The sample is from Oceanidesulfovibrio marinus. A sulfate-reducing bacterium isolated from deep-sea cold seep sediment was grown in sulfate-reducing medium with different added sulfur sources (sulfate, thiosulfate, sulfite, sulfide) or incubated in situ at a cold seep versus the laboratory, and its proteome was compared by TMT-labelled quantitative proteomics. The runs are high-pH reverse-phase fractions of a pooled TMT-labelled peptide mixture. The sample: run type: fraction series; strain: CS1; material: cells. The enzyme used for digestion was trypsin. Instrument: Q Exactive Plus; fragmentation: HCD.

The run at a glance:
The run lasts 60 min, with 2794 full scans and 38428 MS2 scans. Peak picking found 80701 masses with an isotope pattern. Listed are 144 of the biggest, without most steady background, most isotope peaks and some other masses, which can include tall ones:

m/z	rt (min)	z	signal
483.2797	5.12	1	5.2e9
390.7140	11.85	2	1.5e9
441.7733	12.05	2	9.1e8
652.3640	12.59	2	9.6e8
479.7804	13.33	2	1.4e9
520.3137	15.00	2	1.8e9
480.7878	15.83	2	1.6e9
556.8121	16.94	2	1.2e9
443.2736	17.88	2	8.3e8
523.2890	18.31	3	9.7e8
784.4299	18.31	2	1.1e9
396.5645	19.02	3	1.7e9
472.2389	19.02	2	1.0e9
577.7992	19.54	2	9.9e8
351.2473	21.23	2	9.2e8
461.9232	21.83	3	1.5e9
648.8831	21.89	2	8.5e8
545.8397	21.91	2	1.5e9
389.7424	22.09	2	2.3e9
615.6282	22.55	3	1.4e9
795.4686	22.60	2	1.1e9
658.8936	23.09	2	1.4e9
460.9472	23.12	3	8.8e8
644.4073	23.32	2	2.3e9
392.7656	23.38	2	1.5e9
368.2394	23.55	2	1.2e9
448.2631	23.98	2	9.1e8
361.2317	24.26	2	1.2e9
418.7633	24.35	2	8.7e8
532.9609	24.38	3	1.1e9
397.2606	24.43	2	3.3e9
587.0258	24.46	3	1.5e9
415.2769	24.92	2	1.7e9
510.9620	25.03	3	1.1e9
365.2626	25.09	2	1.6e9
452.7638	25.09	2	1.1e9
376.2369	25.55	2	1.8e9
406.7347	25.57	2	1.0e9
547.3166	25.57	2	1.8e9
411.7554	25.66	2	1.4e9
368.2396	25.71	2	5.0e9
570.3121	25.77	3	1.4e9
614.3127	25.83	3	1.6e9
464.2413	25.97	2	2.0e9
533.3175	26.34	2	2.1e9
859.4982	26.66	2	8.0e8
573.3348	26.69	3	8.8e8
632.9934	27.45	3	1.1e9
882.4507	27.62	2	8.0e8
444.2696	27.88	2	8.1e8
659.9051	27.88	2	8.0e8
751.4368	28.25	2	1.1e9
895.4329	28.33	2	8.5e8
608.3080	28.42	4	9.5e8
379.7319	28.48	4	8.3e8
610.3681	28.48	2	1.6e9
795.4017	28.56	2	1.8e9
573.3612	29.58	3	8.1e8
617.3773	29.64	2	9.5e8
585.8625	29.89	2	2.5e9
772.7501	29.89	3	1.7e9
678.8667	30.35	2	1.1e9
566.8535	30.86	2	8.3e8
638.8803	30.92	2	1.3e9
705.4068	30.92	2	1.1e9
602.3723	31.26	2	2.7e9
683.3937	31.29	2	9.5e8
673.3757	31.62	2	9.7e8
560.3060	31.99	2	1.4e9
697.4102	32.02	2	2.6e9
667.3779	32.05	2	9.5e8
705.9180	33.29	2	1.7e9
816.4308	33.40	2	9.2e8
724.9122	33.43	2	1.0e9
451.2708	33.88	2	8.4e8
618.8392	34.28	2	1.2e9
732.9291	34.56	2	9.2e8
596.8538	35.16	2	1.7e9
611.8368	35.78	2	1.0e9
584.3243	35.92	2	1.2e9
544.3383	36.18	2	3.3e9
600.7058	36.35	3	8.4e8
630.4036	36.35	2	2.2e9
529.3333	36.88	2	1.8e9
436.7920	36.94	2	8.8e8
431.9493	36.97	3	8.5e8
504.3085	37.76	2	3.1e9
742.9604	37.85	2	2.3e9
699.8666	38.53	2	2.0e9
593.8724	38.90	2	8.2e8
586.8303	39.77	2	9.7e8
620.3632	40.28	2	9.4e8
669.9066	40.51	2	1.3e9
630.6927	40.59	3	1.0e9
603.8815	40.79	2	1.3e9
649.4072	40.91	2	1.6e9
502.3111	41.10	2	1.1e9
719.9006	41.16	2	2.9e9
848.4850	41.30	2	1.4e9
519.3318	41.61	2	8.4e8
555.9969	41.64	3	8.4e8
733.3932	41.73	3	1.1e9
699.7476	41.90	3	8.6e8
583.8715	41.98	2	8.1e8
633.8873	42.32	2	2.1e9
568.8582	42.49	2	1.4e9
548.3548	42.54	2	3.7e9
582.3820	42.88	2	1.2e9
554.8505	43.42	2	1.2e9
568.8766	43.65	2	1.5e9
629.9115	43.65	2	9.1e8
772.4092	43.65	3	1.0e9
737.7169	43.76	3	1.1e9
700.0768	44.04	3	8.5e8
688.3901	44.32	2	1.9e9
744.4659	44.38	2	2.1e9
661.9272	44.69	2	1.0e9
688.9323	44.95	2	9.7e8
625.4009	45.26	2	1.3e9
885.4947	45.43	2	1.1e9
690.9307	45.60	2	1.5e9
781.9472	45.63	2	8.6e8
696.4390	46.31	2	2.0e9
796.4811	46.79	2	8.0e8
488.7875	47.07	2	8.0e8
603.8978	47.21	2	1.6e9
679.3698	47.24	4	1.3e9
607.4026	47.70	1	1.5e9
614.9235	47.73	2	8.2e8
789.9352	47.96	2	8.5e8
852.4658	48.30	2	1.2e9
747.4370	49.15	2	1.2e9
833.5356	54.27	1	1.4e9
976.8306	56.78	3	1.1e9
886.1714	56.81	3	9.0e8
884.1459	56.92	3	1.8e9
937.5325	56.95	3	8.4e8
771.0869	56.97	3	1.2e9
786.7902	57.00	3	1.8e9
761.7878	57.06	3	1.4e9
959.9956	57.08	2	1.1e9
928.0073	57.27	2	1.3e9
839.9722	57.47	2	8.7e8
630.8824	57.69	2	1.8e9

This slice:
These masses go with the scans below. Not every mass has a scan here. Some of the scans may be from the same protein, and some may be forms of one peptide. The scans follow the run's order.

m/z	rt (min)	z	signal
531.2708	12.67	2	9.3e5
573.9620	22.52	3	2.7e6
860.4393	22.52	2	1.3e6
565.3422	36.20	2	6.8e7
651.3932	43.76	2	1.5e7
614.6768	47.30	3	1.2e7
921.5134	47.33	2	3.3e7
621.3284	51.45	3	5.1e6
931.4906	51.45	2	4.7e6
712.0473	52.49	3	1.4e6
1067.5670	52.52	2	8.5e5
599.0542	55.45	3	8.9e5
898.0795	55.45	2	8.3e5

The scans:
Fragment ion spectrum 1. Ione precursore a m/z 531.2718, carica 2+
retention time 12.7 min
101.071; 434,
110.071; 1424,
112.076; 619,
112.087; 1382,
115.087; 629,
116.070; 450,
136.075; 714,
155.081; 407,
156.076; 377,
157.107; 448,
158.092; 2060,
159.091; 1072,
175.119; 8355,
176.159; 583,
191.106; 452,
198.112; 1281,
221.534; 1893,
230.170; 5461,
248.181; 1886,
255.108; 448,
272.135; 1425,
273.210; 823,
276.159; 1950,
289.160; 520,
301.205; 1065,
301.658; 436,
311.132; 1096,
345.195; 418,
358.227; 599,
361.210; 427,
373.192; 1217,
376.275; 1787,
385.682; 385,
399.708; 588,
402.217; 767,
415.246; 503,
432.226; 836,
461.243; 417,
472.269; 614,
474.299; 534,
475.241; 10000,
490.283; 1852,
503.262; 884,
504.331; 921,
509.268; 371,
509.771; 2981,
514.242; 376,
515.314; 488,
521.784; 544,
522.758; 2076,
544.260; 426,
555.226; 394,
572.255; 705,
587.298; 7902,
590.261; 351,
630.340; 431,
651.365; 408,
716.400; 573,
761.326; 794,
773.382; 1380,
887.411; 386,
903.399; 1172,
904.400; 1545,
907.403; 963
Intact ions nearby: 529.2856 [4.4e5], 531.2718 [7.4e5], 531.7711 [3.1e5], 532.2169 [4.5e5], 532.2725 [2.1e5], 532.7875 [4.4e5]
Labelled peaks:
y1+ +R: 175.119
y2+ +N: 289.160
y3+ +W: 475.241
y4+ +N[Deamidated]: 590.261
y7+ +GGG: 761.326
b1+ +[TMT6plex]-A: 301.205
b2+ +G: 358.227
b3+ +G: 415.246
b4+ +G: 472.269
b5+ +N[Deamidated]: 587.298
b6+ +W: 773.382
b7+ +N: 887.411
y1-H2O+: 157.107
y1-NH3+: 158.092
y2-NH3+: 272.135
y4-H2O+: 572.255
a1+: 273.210
p-NH3++: 522.758
imm. R-NH3: 112.087
imm. W: 159.091
cleaved tag: 230.170
Putative peptide: [TMT6plex]-AGGGN[Deamidated]WNR
P(correct): 0.99
Could also be: none in contention
From: histidine kinase (DQK91_03960, A0A6P1ZL53)

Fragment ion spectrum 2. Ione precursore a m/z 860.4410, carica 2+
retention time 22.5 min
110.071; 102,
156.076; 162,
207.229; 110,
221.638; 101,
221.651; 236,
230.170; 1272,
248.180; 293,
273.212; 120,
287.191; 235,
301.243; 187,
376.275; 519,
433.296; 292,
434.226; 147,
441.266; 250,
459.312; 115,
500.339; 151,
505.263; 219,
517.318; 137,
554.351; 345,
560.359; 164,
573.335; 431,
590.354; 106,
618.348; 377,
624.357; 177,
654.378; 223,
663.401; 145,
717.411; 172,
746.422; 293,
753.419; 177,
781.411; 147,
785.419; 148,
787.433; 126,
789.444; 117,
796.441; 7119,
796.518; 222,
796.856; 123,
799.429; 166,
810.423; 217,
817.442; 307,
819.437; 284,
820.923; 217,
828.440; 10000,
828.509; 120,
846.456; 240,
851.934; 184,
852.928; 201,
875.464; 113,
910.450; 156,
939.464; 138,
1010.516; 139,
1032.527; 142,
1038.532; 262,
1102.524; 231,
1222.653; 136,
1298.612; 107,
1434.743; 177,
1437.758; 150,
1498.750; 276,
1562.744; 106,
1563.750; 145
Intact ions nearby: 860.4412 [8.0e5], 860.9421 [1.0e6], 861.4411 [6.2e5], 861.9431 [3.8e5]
Labelled peaks:
y1+ +K[TMT6plex]: 376.275
y3+ +TM[Oxidation]: 624.357
y5+ +GE: 810.423
y6+ +E: 939.464
y7+ +Y: 1102.524
b1+ +[TMT6plex]-G: 287.191
b2+ +M[Oxidation]: 434.226
b3+ +A: 505.263
b4+ +I: 618.348
b5+ +Y: 781.411
b6+ +E: 910.450
y2-CH4SO+: 459.312
y3-CH4SO+: 560.359
y5-CH4SO+: 746.422
y6-CH4SO+: 875.464
y7-CH4SO+: 1038.532
y9-CH4SO+: 1222.653
b3-CH4SO+: 441.266
b4-CH4SO+: 554.351
b5-CH4SO+: 717.411
b6-CH4SO+: 846.456
a4+: 590.354
a5+: 753.419
p-CH4SO++: 828.440
cleaved tag: 230.170
Putative peptide: [TMT6plex]-GM[Oxidation]AIYEGETM[Oxidation]K[TMT6plex]
P(correct): 0.90
Could also be: none in contention
From: DUF3617 family protein (DQK91_06140, A0A6P1ZIF0)

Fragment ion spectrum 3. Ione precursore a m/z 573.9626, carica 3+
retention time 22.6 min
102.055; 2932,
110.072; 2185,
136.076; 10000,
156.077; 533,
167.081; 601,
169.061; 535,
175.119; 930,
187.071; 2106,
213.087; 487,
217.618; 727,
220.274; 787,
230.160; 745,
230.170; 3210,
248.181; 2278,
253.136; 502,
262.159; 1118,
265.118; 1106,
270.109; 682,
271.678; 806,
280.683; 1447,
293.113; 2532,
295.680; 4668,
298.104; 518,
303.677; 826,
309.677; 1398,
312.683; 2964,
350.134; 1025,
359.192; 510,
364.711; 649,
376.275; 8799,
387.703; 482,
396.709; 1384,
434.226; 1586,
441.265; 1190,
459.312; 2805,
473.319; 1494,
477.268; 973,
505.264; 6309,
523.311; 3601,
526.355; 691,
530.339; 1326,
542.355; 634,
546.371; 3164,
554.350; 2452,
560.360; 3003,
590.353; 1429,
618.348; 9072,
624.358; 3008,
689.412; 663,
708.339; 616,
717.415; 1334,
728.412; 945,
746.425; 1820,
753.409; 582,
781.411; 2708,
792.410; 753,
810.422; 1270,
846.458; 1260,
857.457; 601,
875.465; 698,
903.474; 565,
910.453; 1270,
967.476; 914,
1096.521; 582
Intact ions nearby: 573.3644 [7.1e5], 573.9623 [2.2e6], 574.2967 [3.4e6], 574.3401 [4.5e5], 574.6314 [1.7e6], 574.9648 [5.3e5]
The same neutral mass as scan 2, at another charge and at about the same time. The peaks in common include that scan's b2+, b3+, b4+, b5+, b6+, y1+, y3+ and y5+.
Labelled peaks:
y1+ +K[TMT6plex]: 376.275
y2+ +M[Oxidation]: 523.311
y2++: 262.159
y3+ +T: 624.358
y3++: 312.683
y5+ +GE: 810.422
b2+ +[TMT6plex]-GM[Oxidation]: 434.226
b3+ +A: 505.264
b4+ +I: 618.348
b5+ +Y: 781.411
b6+ +E: 910.453
b7+ +G: 967.476
b8+ +E: 1096.521
y2-CH4SO+: 459.312
y2-CH4SO++: 230.160
y3-CH4SO+: 560.360
y3-CH4SO++: 280.683
y3-H2O++: 303.677
y5-CH4SO+: 746.425
y5-H2O+: 792.410
y5-H2O++: 396.709
y6-CH4SO+: 875.465
y10-H2O++: 708.339
b3-CH4SO+: 441.265
b4-CH4SO+: 554.350
b5-CH4SO+: 717.415
b6-CH4SO+: 846.458
b7-CH4SO+: 903.474
a3+: 477.268
a4+: 590.353
int EG-H2O: 169.061
int EG: 187.071
int YE-CO: 265.118
int YE: 293.113
int YEG: 350.134
imm. E: 102.055
imm. Y: 136.076
cleaved tag: 230.170
Putative peptide: [TMT6plex]-GM[Oxidation]AIYEGETM[Oxidation]K[TMT6plex]
P(correct): 0.99
Could also be: none in contention
From: DUF3617 family protein (DQK91_06140, A0A6P1ZIF0)

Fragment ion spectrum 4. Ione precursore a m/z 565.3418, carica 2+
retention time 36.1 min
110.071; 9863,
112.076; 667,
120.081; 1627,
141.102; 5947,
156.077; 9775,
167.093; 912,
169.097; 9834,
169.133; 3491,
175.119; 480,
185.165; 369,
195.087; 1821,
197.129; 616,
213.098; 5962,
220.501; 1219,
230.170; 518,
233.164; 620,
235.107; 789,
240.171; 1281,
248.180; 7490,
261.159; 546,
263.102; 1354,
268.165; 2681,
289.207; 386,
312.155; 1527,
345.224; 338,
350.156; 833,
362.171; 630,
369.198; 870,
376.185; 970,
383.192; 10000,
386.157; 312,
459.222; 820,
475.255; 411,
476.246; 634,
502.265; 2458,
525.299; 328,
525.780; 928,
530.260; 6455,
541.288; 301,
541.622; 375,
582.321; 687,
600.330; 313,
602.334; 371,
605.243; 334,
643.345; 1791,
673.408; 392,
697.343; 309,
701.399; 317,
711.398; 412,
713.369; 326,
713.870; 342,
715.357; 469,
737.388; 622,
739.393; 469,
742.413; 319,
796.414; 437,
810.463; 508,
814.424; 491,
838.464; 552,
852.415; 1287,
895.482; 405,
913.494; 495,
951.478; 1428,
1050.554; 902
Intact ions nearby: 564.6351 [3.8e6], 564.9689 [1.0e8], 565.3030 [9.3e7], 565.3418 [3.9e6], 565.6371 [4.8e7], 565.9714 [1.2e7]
Labelled peaks: none
Putative peptide: not identified

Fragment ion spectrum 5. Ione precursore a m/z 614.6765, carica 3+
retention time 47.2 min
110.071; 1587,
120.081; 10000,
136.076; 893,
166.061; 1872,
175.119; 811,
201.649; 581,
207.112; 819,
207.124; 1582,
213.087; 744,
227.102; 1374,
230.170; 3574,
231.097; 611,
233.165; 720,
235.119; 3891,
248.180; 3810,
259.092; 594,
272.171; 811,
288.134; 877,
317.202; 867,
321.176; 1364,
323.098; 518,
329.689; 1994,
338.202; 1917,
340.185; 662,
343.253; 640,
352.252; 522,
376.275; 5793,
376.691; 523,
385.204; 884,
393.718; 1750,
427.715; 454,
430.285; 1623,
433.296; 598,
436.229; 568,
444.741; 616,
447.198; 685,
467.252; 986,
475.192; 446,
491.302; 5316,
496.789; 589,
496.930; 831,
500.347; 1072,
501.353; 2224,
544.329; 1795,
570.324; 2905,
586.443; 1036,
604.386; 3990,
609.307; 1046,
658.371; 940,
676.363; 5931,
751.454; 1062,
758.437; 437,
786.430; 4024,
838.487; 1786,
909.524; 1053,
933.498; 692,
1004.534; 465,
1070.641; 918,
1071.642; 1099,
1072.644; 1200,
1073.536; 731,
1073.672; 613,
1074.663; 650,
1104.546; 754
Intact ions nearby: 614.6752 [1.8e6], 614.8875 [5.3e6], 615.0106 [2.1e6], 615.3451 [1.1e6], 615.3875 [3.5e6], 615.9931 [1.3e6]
Labelled peaks:
y1+ +K[TMT6plex]: 376.275
y2+ +D: 491.302
y3+ +I: 604.386
y4+ +F: 751.454
y5+ +S: 838.487
y6+ +A: 909.524
b1+ +[TMT6plex]-S: 317.202
b2+ +L: 430.285
b3+ +N: 544.329
b4+ +N: 658.371
b5+ +Q: 786.430
b6+ +F: 933.498
b7+ +A: 1004.534
a5+: 758.437
imm. F: 120.081
cleaved tag: 230.170
Putative peptide: [TMT6plex]-SLNNQFASFIDK[TMT6plex]
P(correct): 0.99
Could also be: none in contention
From: Keratin, type II cytoskeletal 1 (KRT1, P04264, Homo sapiens) (or a close relative), a common contaminant

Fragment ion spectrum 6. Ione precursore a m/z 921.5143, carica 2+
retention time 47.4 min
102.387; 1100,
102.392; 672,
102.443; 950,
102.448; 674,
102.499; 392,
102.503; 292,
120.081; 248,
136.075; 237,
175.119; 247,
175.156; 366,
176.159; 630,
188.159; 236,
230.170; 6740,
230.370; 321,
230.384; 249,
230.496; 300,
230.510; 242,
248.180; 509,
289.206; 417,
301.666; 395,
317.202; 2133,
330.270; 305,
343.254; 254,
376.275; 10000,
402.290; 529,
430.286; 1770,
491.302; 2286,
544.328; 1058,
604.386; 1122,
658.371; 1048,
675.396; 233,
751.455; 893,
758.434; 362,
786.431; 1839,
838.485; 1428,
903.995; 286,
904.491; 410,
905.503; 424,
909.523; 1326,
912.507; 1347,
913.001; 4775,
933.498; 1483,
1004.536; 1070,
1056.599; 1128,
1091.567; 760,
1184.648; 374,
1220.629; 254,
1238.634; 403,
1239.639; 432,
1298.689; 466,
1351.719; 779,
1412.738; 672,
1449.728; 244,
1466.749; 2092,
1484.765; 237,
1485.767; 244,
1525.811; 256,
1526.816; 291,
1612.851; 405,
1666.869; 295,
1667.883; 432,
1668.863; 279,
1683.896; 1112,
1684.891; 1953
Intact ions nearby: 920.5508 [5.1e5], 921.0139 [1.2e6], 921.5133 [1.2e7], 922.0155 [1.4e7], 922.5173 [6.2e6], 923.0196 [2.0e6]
The same neutral mass as scan 5, in a different charge state and at about the same time. Shared peaks include scan 5's b6+, b7+, y1+, y2+, y3+, y4+, y5+ and y6+.
Labelled peaks:
y1+ +K[TMT6plex]: 376.275
y2+ +D: 491.302
y3+ +I: 604.386
y4+ +F: 751.455
y5+ +S: 838.485
y6+ +A: 909.523
y7+ +F: 1056.599
y8+ +Q: 1184.648
y9+ +N: 1298.689
y10+ +N: 1412.738
y11+ +L: 1525.811
b1+ +[TMT6plex]-S: 317.202
b2+ +L: 430.286
b3+ +N: 544.328
b4+ +N: 658.371
b5+ +Q: 786.431
b6+ +F: 933.498
b7+ +A: 1004.536
b8+ +S: 1091.567
b9+ +F: 1238.634
b10+ +I: 1351.719
b11+ +D: 1466.749
b9-H2O+: 1220.629
b11-NH3+: 1449.728
a1+: 289.206
a2+: 402.290
a5+: 758.434
a6+: 905.503
p-H2O++: 912.507
p-NH3++: 913.001
imm. F: 120.081
cleaved tag: 230.170
b9+ M+1: 1239.639
y11+ M+1: 1526.816
Putative peptide: [TMT6plex]-SLNNQFASFIDK[TMT6plex]
P(correct): 0.99
Could also be: none in contention
From: Keratin, type II cytoskeletal 1 (KRT1, P04264, Homo sapiens) (or a close relative), a common contaminant

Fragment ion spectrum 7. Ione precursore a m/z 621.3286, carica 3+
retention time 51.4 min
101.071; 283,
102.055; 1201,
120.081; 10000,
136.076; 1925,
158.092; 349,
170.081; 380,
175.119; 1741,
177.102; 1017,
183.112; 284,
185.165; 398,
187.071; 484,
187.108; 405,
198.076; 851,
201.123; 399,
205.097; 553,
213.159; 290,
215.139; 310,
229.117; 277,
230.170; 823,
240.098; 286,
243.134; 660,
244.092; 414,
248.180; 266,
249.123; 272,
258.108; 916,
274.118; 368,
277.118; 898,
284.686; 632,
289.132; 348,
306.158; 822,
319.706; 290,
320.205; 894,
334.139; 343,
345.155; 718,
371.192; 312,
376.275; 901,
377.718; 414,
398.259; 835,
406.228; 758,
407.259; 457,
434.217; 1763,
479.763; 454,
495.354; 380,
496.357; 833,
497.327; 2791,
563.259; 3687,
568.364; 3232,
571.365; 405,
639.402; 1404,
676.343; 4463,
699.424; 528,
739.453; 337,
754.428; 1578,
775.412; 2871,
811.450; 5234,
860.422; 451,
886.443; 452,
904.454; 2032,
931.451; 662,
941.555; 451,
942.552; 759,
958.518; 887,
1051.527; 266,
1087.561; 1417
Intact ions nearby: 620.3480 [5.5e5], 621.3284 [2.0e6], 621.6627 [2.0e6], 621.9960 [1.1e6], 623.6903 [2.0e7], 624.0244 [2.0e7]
Labelled peaks:
y1+ +R: 175.119
y2+ +M: 306.158
y3+ +Q: 434.217
y4+ +E: 563.259
y5+ +L: 676.343
y6+ +V: 775.412
y7+ +E: 904.454
y8+ +F: 1051.527
b2+ +[TMT6plex]-PA: 398.259
b3+ +V: 497.327
b4+ +A: 568.364
b5+ +A: 639.402
b6+ +D: 754.428
b7+ +G: 811.450
b8+ +F: 958.518
b9+ +E: 1087.561
y1-NH3+: 158.092
y2-NH3+: 289.132
y7-H2O+: 886.443
int GF-CO: 177.102
int VL-CO: 185.165
int AD: 187.071
int EV-CO: 201.123
int GF: 205.097
int VL: 213.159
int LE-CO: 215.139
int EV: 229.117
int EQ-H2O: 240.098
int LE: 243.134
int ADG: 244.092
int FE-CO: 249.123
int EQ: 258.108
int FE: 277.118
int GFE: 334.139
int LEQ: 371.192
imm. Q: 101.071
imm. E: 102.055
imm. F: 120.081
cleaved tag: 230.170
Putative peptide: [TMT6plex]-PAVAADGFEVLEQMR
P(correct): 0.99
Could also be: none in contention
From: histidine kinase (DQK91_03960, A0A6P1ZL53)

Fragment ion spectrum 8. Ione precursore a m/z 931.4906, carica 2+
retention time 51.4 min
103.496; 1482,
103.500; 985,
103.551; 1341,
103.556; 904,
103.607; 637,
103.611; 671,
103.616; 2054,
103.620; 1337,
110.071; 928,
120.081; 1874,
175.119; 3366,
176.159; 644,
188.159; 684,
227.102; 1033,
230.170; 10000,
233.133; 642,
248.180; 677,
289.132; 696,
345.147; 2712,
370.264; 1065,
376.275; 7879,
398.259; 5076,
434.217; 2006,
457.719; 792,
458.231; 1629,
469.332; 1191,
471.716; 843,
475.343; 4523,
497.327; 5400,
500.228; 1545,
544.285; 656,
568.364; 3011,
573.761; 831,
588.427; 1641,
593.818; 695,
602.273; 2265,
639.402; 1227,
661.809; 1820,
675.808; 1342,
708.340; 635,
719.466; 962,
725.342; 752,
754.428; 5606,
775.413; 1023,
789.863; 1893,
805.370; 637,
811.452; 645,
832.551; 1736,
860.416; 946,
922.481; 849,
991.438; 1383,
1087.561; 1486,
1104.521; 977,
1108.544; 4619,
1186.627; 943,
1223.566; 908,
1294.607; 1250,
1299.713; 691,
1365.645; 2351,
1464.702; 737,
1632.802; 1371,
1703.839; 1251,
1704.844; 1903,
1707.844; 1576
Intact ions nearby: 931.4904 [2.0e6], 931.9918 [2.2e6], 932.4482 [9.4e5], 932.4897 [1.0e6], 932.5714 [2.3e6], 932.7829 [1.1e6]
The same neutral mass as scan 7, at another charge and at about the same time. Recurring here: that scan's b4+, b5+, b6+, b7+, b9+, y1+, y3+ and y6+.
Labelled peaks:
y1+ +R: 175.119
y3+ +QM: 434.217
y6+ +VLE: 775.413
y9+ +GFE: 1108.544
y10+ +D: 1223.566
y11+ +A: 1294.607
y12+ +A: 1365.645
y13+ +V: 1464.702
b2+ +[TMT6plex]-PA: 398.259
b3+ +V: 497.327
b4+ +A: 568.364
b5+ +A: 639.402
b6+ +D: 754.428
b7+ +G: 811.452
b9+ +FE: 1087.561
b10+ +V: 1186.627
b11+ +L: 1299.713
y2-NH3+: 289.132
a2+: 370.264
a3+: 469.332
p-H2O++: 922.481
imm. F: 120.081
cleaved tag: 230.170
Putative peptide: [TMT6plex]-PAVAADGFEVLEQMR
P(correct): 0.99
Could also be: none in contention
From: histidine kinase (DQK91_03960, A0A6P1ZL53)

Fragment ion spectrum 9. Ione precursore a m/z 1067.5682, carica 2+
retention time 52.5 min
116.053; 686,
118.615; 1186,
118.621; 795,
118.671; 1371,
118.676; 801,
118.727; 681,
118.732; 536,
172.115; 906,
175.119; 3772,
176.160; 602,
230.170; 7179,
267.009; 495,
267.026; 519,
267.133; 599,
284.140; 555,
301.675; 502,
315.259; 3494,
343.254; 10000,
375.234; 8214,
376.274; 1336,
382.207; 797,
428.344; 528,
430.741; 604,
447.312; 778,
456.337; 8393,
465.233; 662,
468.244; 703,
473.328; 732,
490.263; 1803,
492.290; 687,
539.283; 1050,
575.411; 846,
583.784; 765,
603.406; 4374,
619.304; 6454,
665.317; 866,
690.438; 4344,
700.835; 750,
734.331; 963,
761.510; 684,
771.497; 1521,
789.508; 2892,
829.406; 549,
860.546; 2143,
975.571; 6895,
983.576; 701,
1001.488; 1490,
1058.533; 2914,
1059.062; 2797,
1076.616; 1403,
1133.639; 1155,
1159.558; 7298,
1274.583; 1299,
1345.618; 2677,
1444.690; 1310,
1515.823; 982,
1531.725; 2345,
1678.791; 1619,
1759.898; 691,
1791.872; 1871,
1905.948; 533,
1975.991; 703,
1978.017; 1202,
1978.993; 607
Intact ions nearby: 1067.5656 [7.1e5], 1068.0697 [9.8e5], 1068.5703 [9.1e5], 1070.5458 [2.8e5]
Labelled peaks:
y1+ +R: 175.119
y3+ +SL: 375.234
y4+ +D: 490.263
y5+ +E: 619.304
y6+ +D: 734.331
y9+ +PGI: 1001.488
y11+ +TG: 1159.558
y12+ +D: 1274.583
y13+ +A: 1345.618
y14+ +V: 1444.690
y15+ +S: 1531.725
y16+ +F: 1678.791
y17+ +L: 1791.872
b1+ +[TMT6plex]-I: 343.254
b2+ +L: 456.337
b3+ +F: 603.406
b4+ +S: 690.438
b5+ +V: 789.508
b6+ +A: 860.546
b7+ +D: 975.571
b8+ +T: 1076.616
b9+ +G: 1133.639
b13+: 1515.823
b15+ +ED: 1759.898
y7-H2O+: 829.406
b5-H2O+: 771.497
a1+: 315.259
a2+: 428.344
a3+: 575.411
a5+: 761.510
cleaved tag: 230.170
Putative peptide: [TMT6plex]-ILFSVADTGPGIDEDSLR
P(correct): 0.99
Could also be: none in contention
From: histidine kinase (DQK91_03960, A0A6P1ZL53)

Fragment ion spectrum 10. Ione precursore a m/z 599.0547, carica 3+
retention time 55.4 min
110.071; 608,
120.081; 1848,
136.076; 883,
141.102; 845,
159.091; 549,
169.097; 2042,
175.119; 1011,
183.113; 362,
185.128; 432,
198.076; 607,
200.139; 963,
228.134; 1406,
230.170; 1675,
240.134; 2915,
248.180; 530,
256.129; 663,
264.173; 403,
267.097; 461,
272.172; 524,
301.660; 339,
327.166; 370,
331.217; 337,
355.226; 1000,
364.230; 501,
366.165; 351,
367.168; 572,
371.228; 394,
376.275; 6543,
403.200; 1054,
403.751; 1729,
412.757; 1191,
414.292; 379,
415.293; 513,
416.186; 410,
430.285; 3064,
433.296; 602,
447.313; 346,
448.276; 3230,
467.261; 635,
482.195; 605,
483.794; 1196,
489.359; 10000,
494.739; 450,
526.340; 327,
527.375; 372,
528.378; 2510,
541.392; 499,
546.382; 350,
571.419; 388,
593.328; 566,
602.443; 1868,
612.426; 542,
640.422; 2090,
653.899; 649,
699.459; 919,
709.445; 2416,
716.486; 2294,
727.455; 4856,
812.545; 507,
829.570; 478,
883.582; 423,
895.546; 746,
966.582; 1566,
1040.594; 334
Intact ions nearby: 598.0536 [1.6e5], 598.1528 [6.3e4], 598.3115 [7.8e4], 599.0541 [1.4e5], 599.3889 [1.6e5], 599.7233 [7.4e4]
Labelled peaks:
y1+ +K[TMT6plex]: 376.275
y2+ +L: 489.359
y3+ +I: 602.443
y4+ +N: 716.486
y5+ +L: 829.570
y5++: 415.293
b1+ +[TMT6plex]-T: 331.217
b2+ +V: 430.285
b4+ +PL: 640.422
b5+ +S: 727.455
b7+ +PA: 895.546
b8+ +A: 966.582
y4-NH3+: 699.459
y5-NH3+: 812.545
y6-NH3+: 883.582
y8-NH3++: 526.340
b5-H2O+: 709.445
a4+: 612.426
int PA-CO: 141.102
int PA: 169.097
int AL: 185.128
int LN-CO: 200.139
int LN: 228.134
int PAA: 240.134
int SPA: 256.129
int SPAA: 327.166
int PAALN: 467.261
cleaved tag: 230.170
Putative peptide: [TMT6plex]-TVPLSPAALNILK[TMT6plex]
P(correct): 0.99
Could also be: none in contention
From: Site-specific integrase (E8L03_11365, A0ABX6NII1)

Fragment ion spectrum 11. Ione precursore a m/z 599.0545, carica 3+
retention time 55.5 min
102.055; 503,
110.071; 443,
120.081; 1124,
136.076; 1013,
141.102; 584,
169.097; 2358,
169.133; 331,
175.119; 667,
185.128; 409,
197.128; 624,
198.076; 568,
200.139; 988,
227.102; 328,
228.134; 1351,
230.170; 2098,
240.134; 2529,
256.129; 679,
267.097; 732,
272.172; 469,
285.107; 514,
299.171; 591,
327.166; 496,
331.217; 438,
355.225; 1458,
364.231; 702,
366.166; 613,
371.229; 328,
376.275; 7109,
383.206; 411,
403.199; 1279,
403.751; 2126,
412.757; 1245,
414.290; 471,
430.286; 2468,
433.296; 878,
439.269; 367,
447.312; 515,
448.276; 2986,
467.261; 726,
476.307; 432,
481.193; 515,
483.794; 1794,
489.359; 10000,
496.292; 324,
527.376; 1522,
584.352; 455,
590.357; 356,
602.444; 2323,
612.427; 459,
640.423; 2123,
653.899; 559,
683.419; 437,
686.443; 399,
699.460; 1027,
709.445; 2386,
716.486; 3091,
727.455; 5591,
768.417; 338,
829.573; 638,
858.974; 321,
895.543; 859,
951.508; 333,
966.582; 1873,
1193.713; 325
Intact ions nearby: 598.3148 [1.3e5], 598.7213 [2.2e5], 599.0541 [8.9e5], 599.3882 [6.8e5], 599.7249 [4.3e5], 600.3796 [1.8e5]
The same precursor as scan 10 and at about the same time. Recurring here: scan 10's b5+, b7+, b8+, y1+, y2+, y3+, y4+ and y5+.
Labelled peaks:
y1+ +K[TMT6plex]: 376.275
y2+ +L: 489.359
y3+ +I: 602.444
y4+ +N: 716.486
y5+ +L: 829.573
b1+ +[TMT6plex]-T: 331.217
b2+ +V: 430.286
b4+ +PL: 640.423
b5+ +S: 727.455
b7+ +PA: 895.543
b8+ +A: 966.582
b10+ +LN: 1193.713
y4-NH3+: 699.460
b5-H2O+: 709.445
a4+: 612.427
int PA-CO: 141.102
int PA: 169.097
int VP-CO: 169.133
int AL: 185.128
int VP: 197.128
int LN-CO: 200.139
int LN: 228.134
int PAA: 240.134
int SPA: 256.129
int ALN: 299.171
int SPAA: 327.166
int PAALN: 467.261
cleaved tag: 230.170
Putative peptide: [TMT6plex]-TVPLSPAALNILK[TMT6plex]
P(correct): 0.99
Could also be: none in contention
From: Site-specific integrase (E8L03_11365, A0ABX6NII1)

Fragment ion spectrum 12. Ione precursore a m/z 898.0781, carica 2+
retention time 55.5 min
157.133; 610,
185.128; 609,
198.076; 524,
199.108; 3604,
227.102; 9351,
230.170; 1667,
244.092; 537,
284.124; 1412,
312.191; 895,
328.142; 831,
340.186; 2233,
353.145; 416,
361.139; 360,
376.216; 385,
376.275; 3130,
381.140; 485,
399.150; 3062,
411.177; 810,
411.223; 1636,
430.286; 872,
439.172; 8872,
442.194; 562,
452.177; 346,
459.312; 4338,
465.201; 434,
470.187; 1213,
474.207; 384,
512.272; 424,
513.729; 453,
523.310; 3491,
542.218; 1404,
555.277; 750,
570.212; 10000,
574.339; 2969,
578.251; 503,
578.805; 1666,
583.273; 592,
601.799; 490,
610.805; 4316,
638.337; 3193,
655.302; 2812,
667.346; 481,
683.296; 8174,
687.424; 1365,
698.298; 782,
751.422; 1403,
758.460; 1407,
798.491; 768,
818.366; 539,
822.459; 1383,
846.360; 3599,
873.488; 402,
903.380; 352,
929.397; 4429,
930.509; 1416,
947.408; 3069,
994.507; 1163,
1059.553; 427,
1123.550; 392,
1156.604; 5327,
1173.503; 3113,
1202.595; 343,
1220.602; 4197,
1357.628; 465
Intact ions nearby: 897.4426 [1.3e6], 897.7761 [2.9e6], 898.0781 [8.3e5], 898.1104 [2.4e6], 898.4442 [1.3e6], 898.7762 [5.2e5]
Labelled peaks:
y1+ +K[TMT6plex]: 376.275
b2+ +[TMT6plex]-TV: 430.286
cleaved tag: 230.170
Putative peptide: [TMT6plex]-TVPLSPAALNILK[TMT6plex]
P(correct): 0.60
Could also be: another sequence or form (confidence 0.40)
From: Site-specific integrase (E8L03_11365, A0ABX6NII1), if the peptide is right

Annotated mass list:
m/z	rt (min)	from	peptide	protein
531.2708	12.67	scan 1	[TMT6plex]-AGGGN[Deamidated]WNR	histidine kinase (A0A6P1ZL53)
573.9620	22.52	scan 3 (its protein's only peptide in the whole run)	[TMT6plex]-GM[Oxidation]AIYEGETM[Oxidation]K[TMT6plex]	DUF3617 family protein (A0A6P1ZIF0) (rests on one peptide)
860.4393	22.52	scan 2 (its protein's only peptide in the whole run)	[TMT6plex]-GM[Oxidation]AIYEGETM[Oxidation]K[TMT6plex]	DUF3617 family protein (A0A6P1ZIF0) (rests on one peptide)
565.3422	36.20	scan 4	not assigned	-
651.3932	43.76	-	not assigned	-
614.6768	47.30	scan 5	[TMT6plex]-SLNNQFASFIDK[TMT6plex]	KRT1 of Homo sapiens (or a close relative), a contaminant
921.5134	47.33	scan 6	[TMT6plex]-SLNNQFASFIDK[TMT6plex]	KRT1 of Homo sapiens (or a close relative), a contaminant
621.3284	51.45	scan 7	[TMT6plex]-PAVAADGFEVLEQMR	histidine kinase (A0A6P1ZL53)
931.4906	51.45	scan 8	[TMT6plex]-PAVAADGFEVLEQMR	histidine kinase (A0A6P1ZL53)
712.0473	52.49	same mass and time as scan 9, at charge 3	[TMT6plex]-ILFSVADTGPGIDEDSLR	histidine kinase (A0A6P1ZL53)
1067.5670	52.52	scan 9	[TMT6plex]-ILFSVADTGPGIDEDSLR	histidine kinase (A0A6P1ZL53)
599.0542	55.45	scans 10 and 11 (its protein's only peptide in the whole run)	[TMT6plex]-TVPLSPAALNILK[TMT6plex]	Site-specific integrase (A0ABX6NII1) (rests on one peptide)
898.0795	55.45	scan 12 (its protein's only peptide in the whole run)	[TMT6plex]-TVPLSPAALNILK[TMT6plex] (uncertain)	Site-specific integrase (A0ABX6NII1), if the peptide is right (rests on one peptide)

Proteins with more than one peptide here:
- Scans 1, 7, 8 and 9: 3 peptides of histidine kinase (DQK91_03960, A0A6P1ZL53). These scans cover residues 439-456, 567-581 and 608-615 of its 665 residues.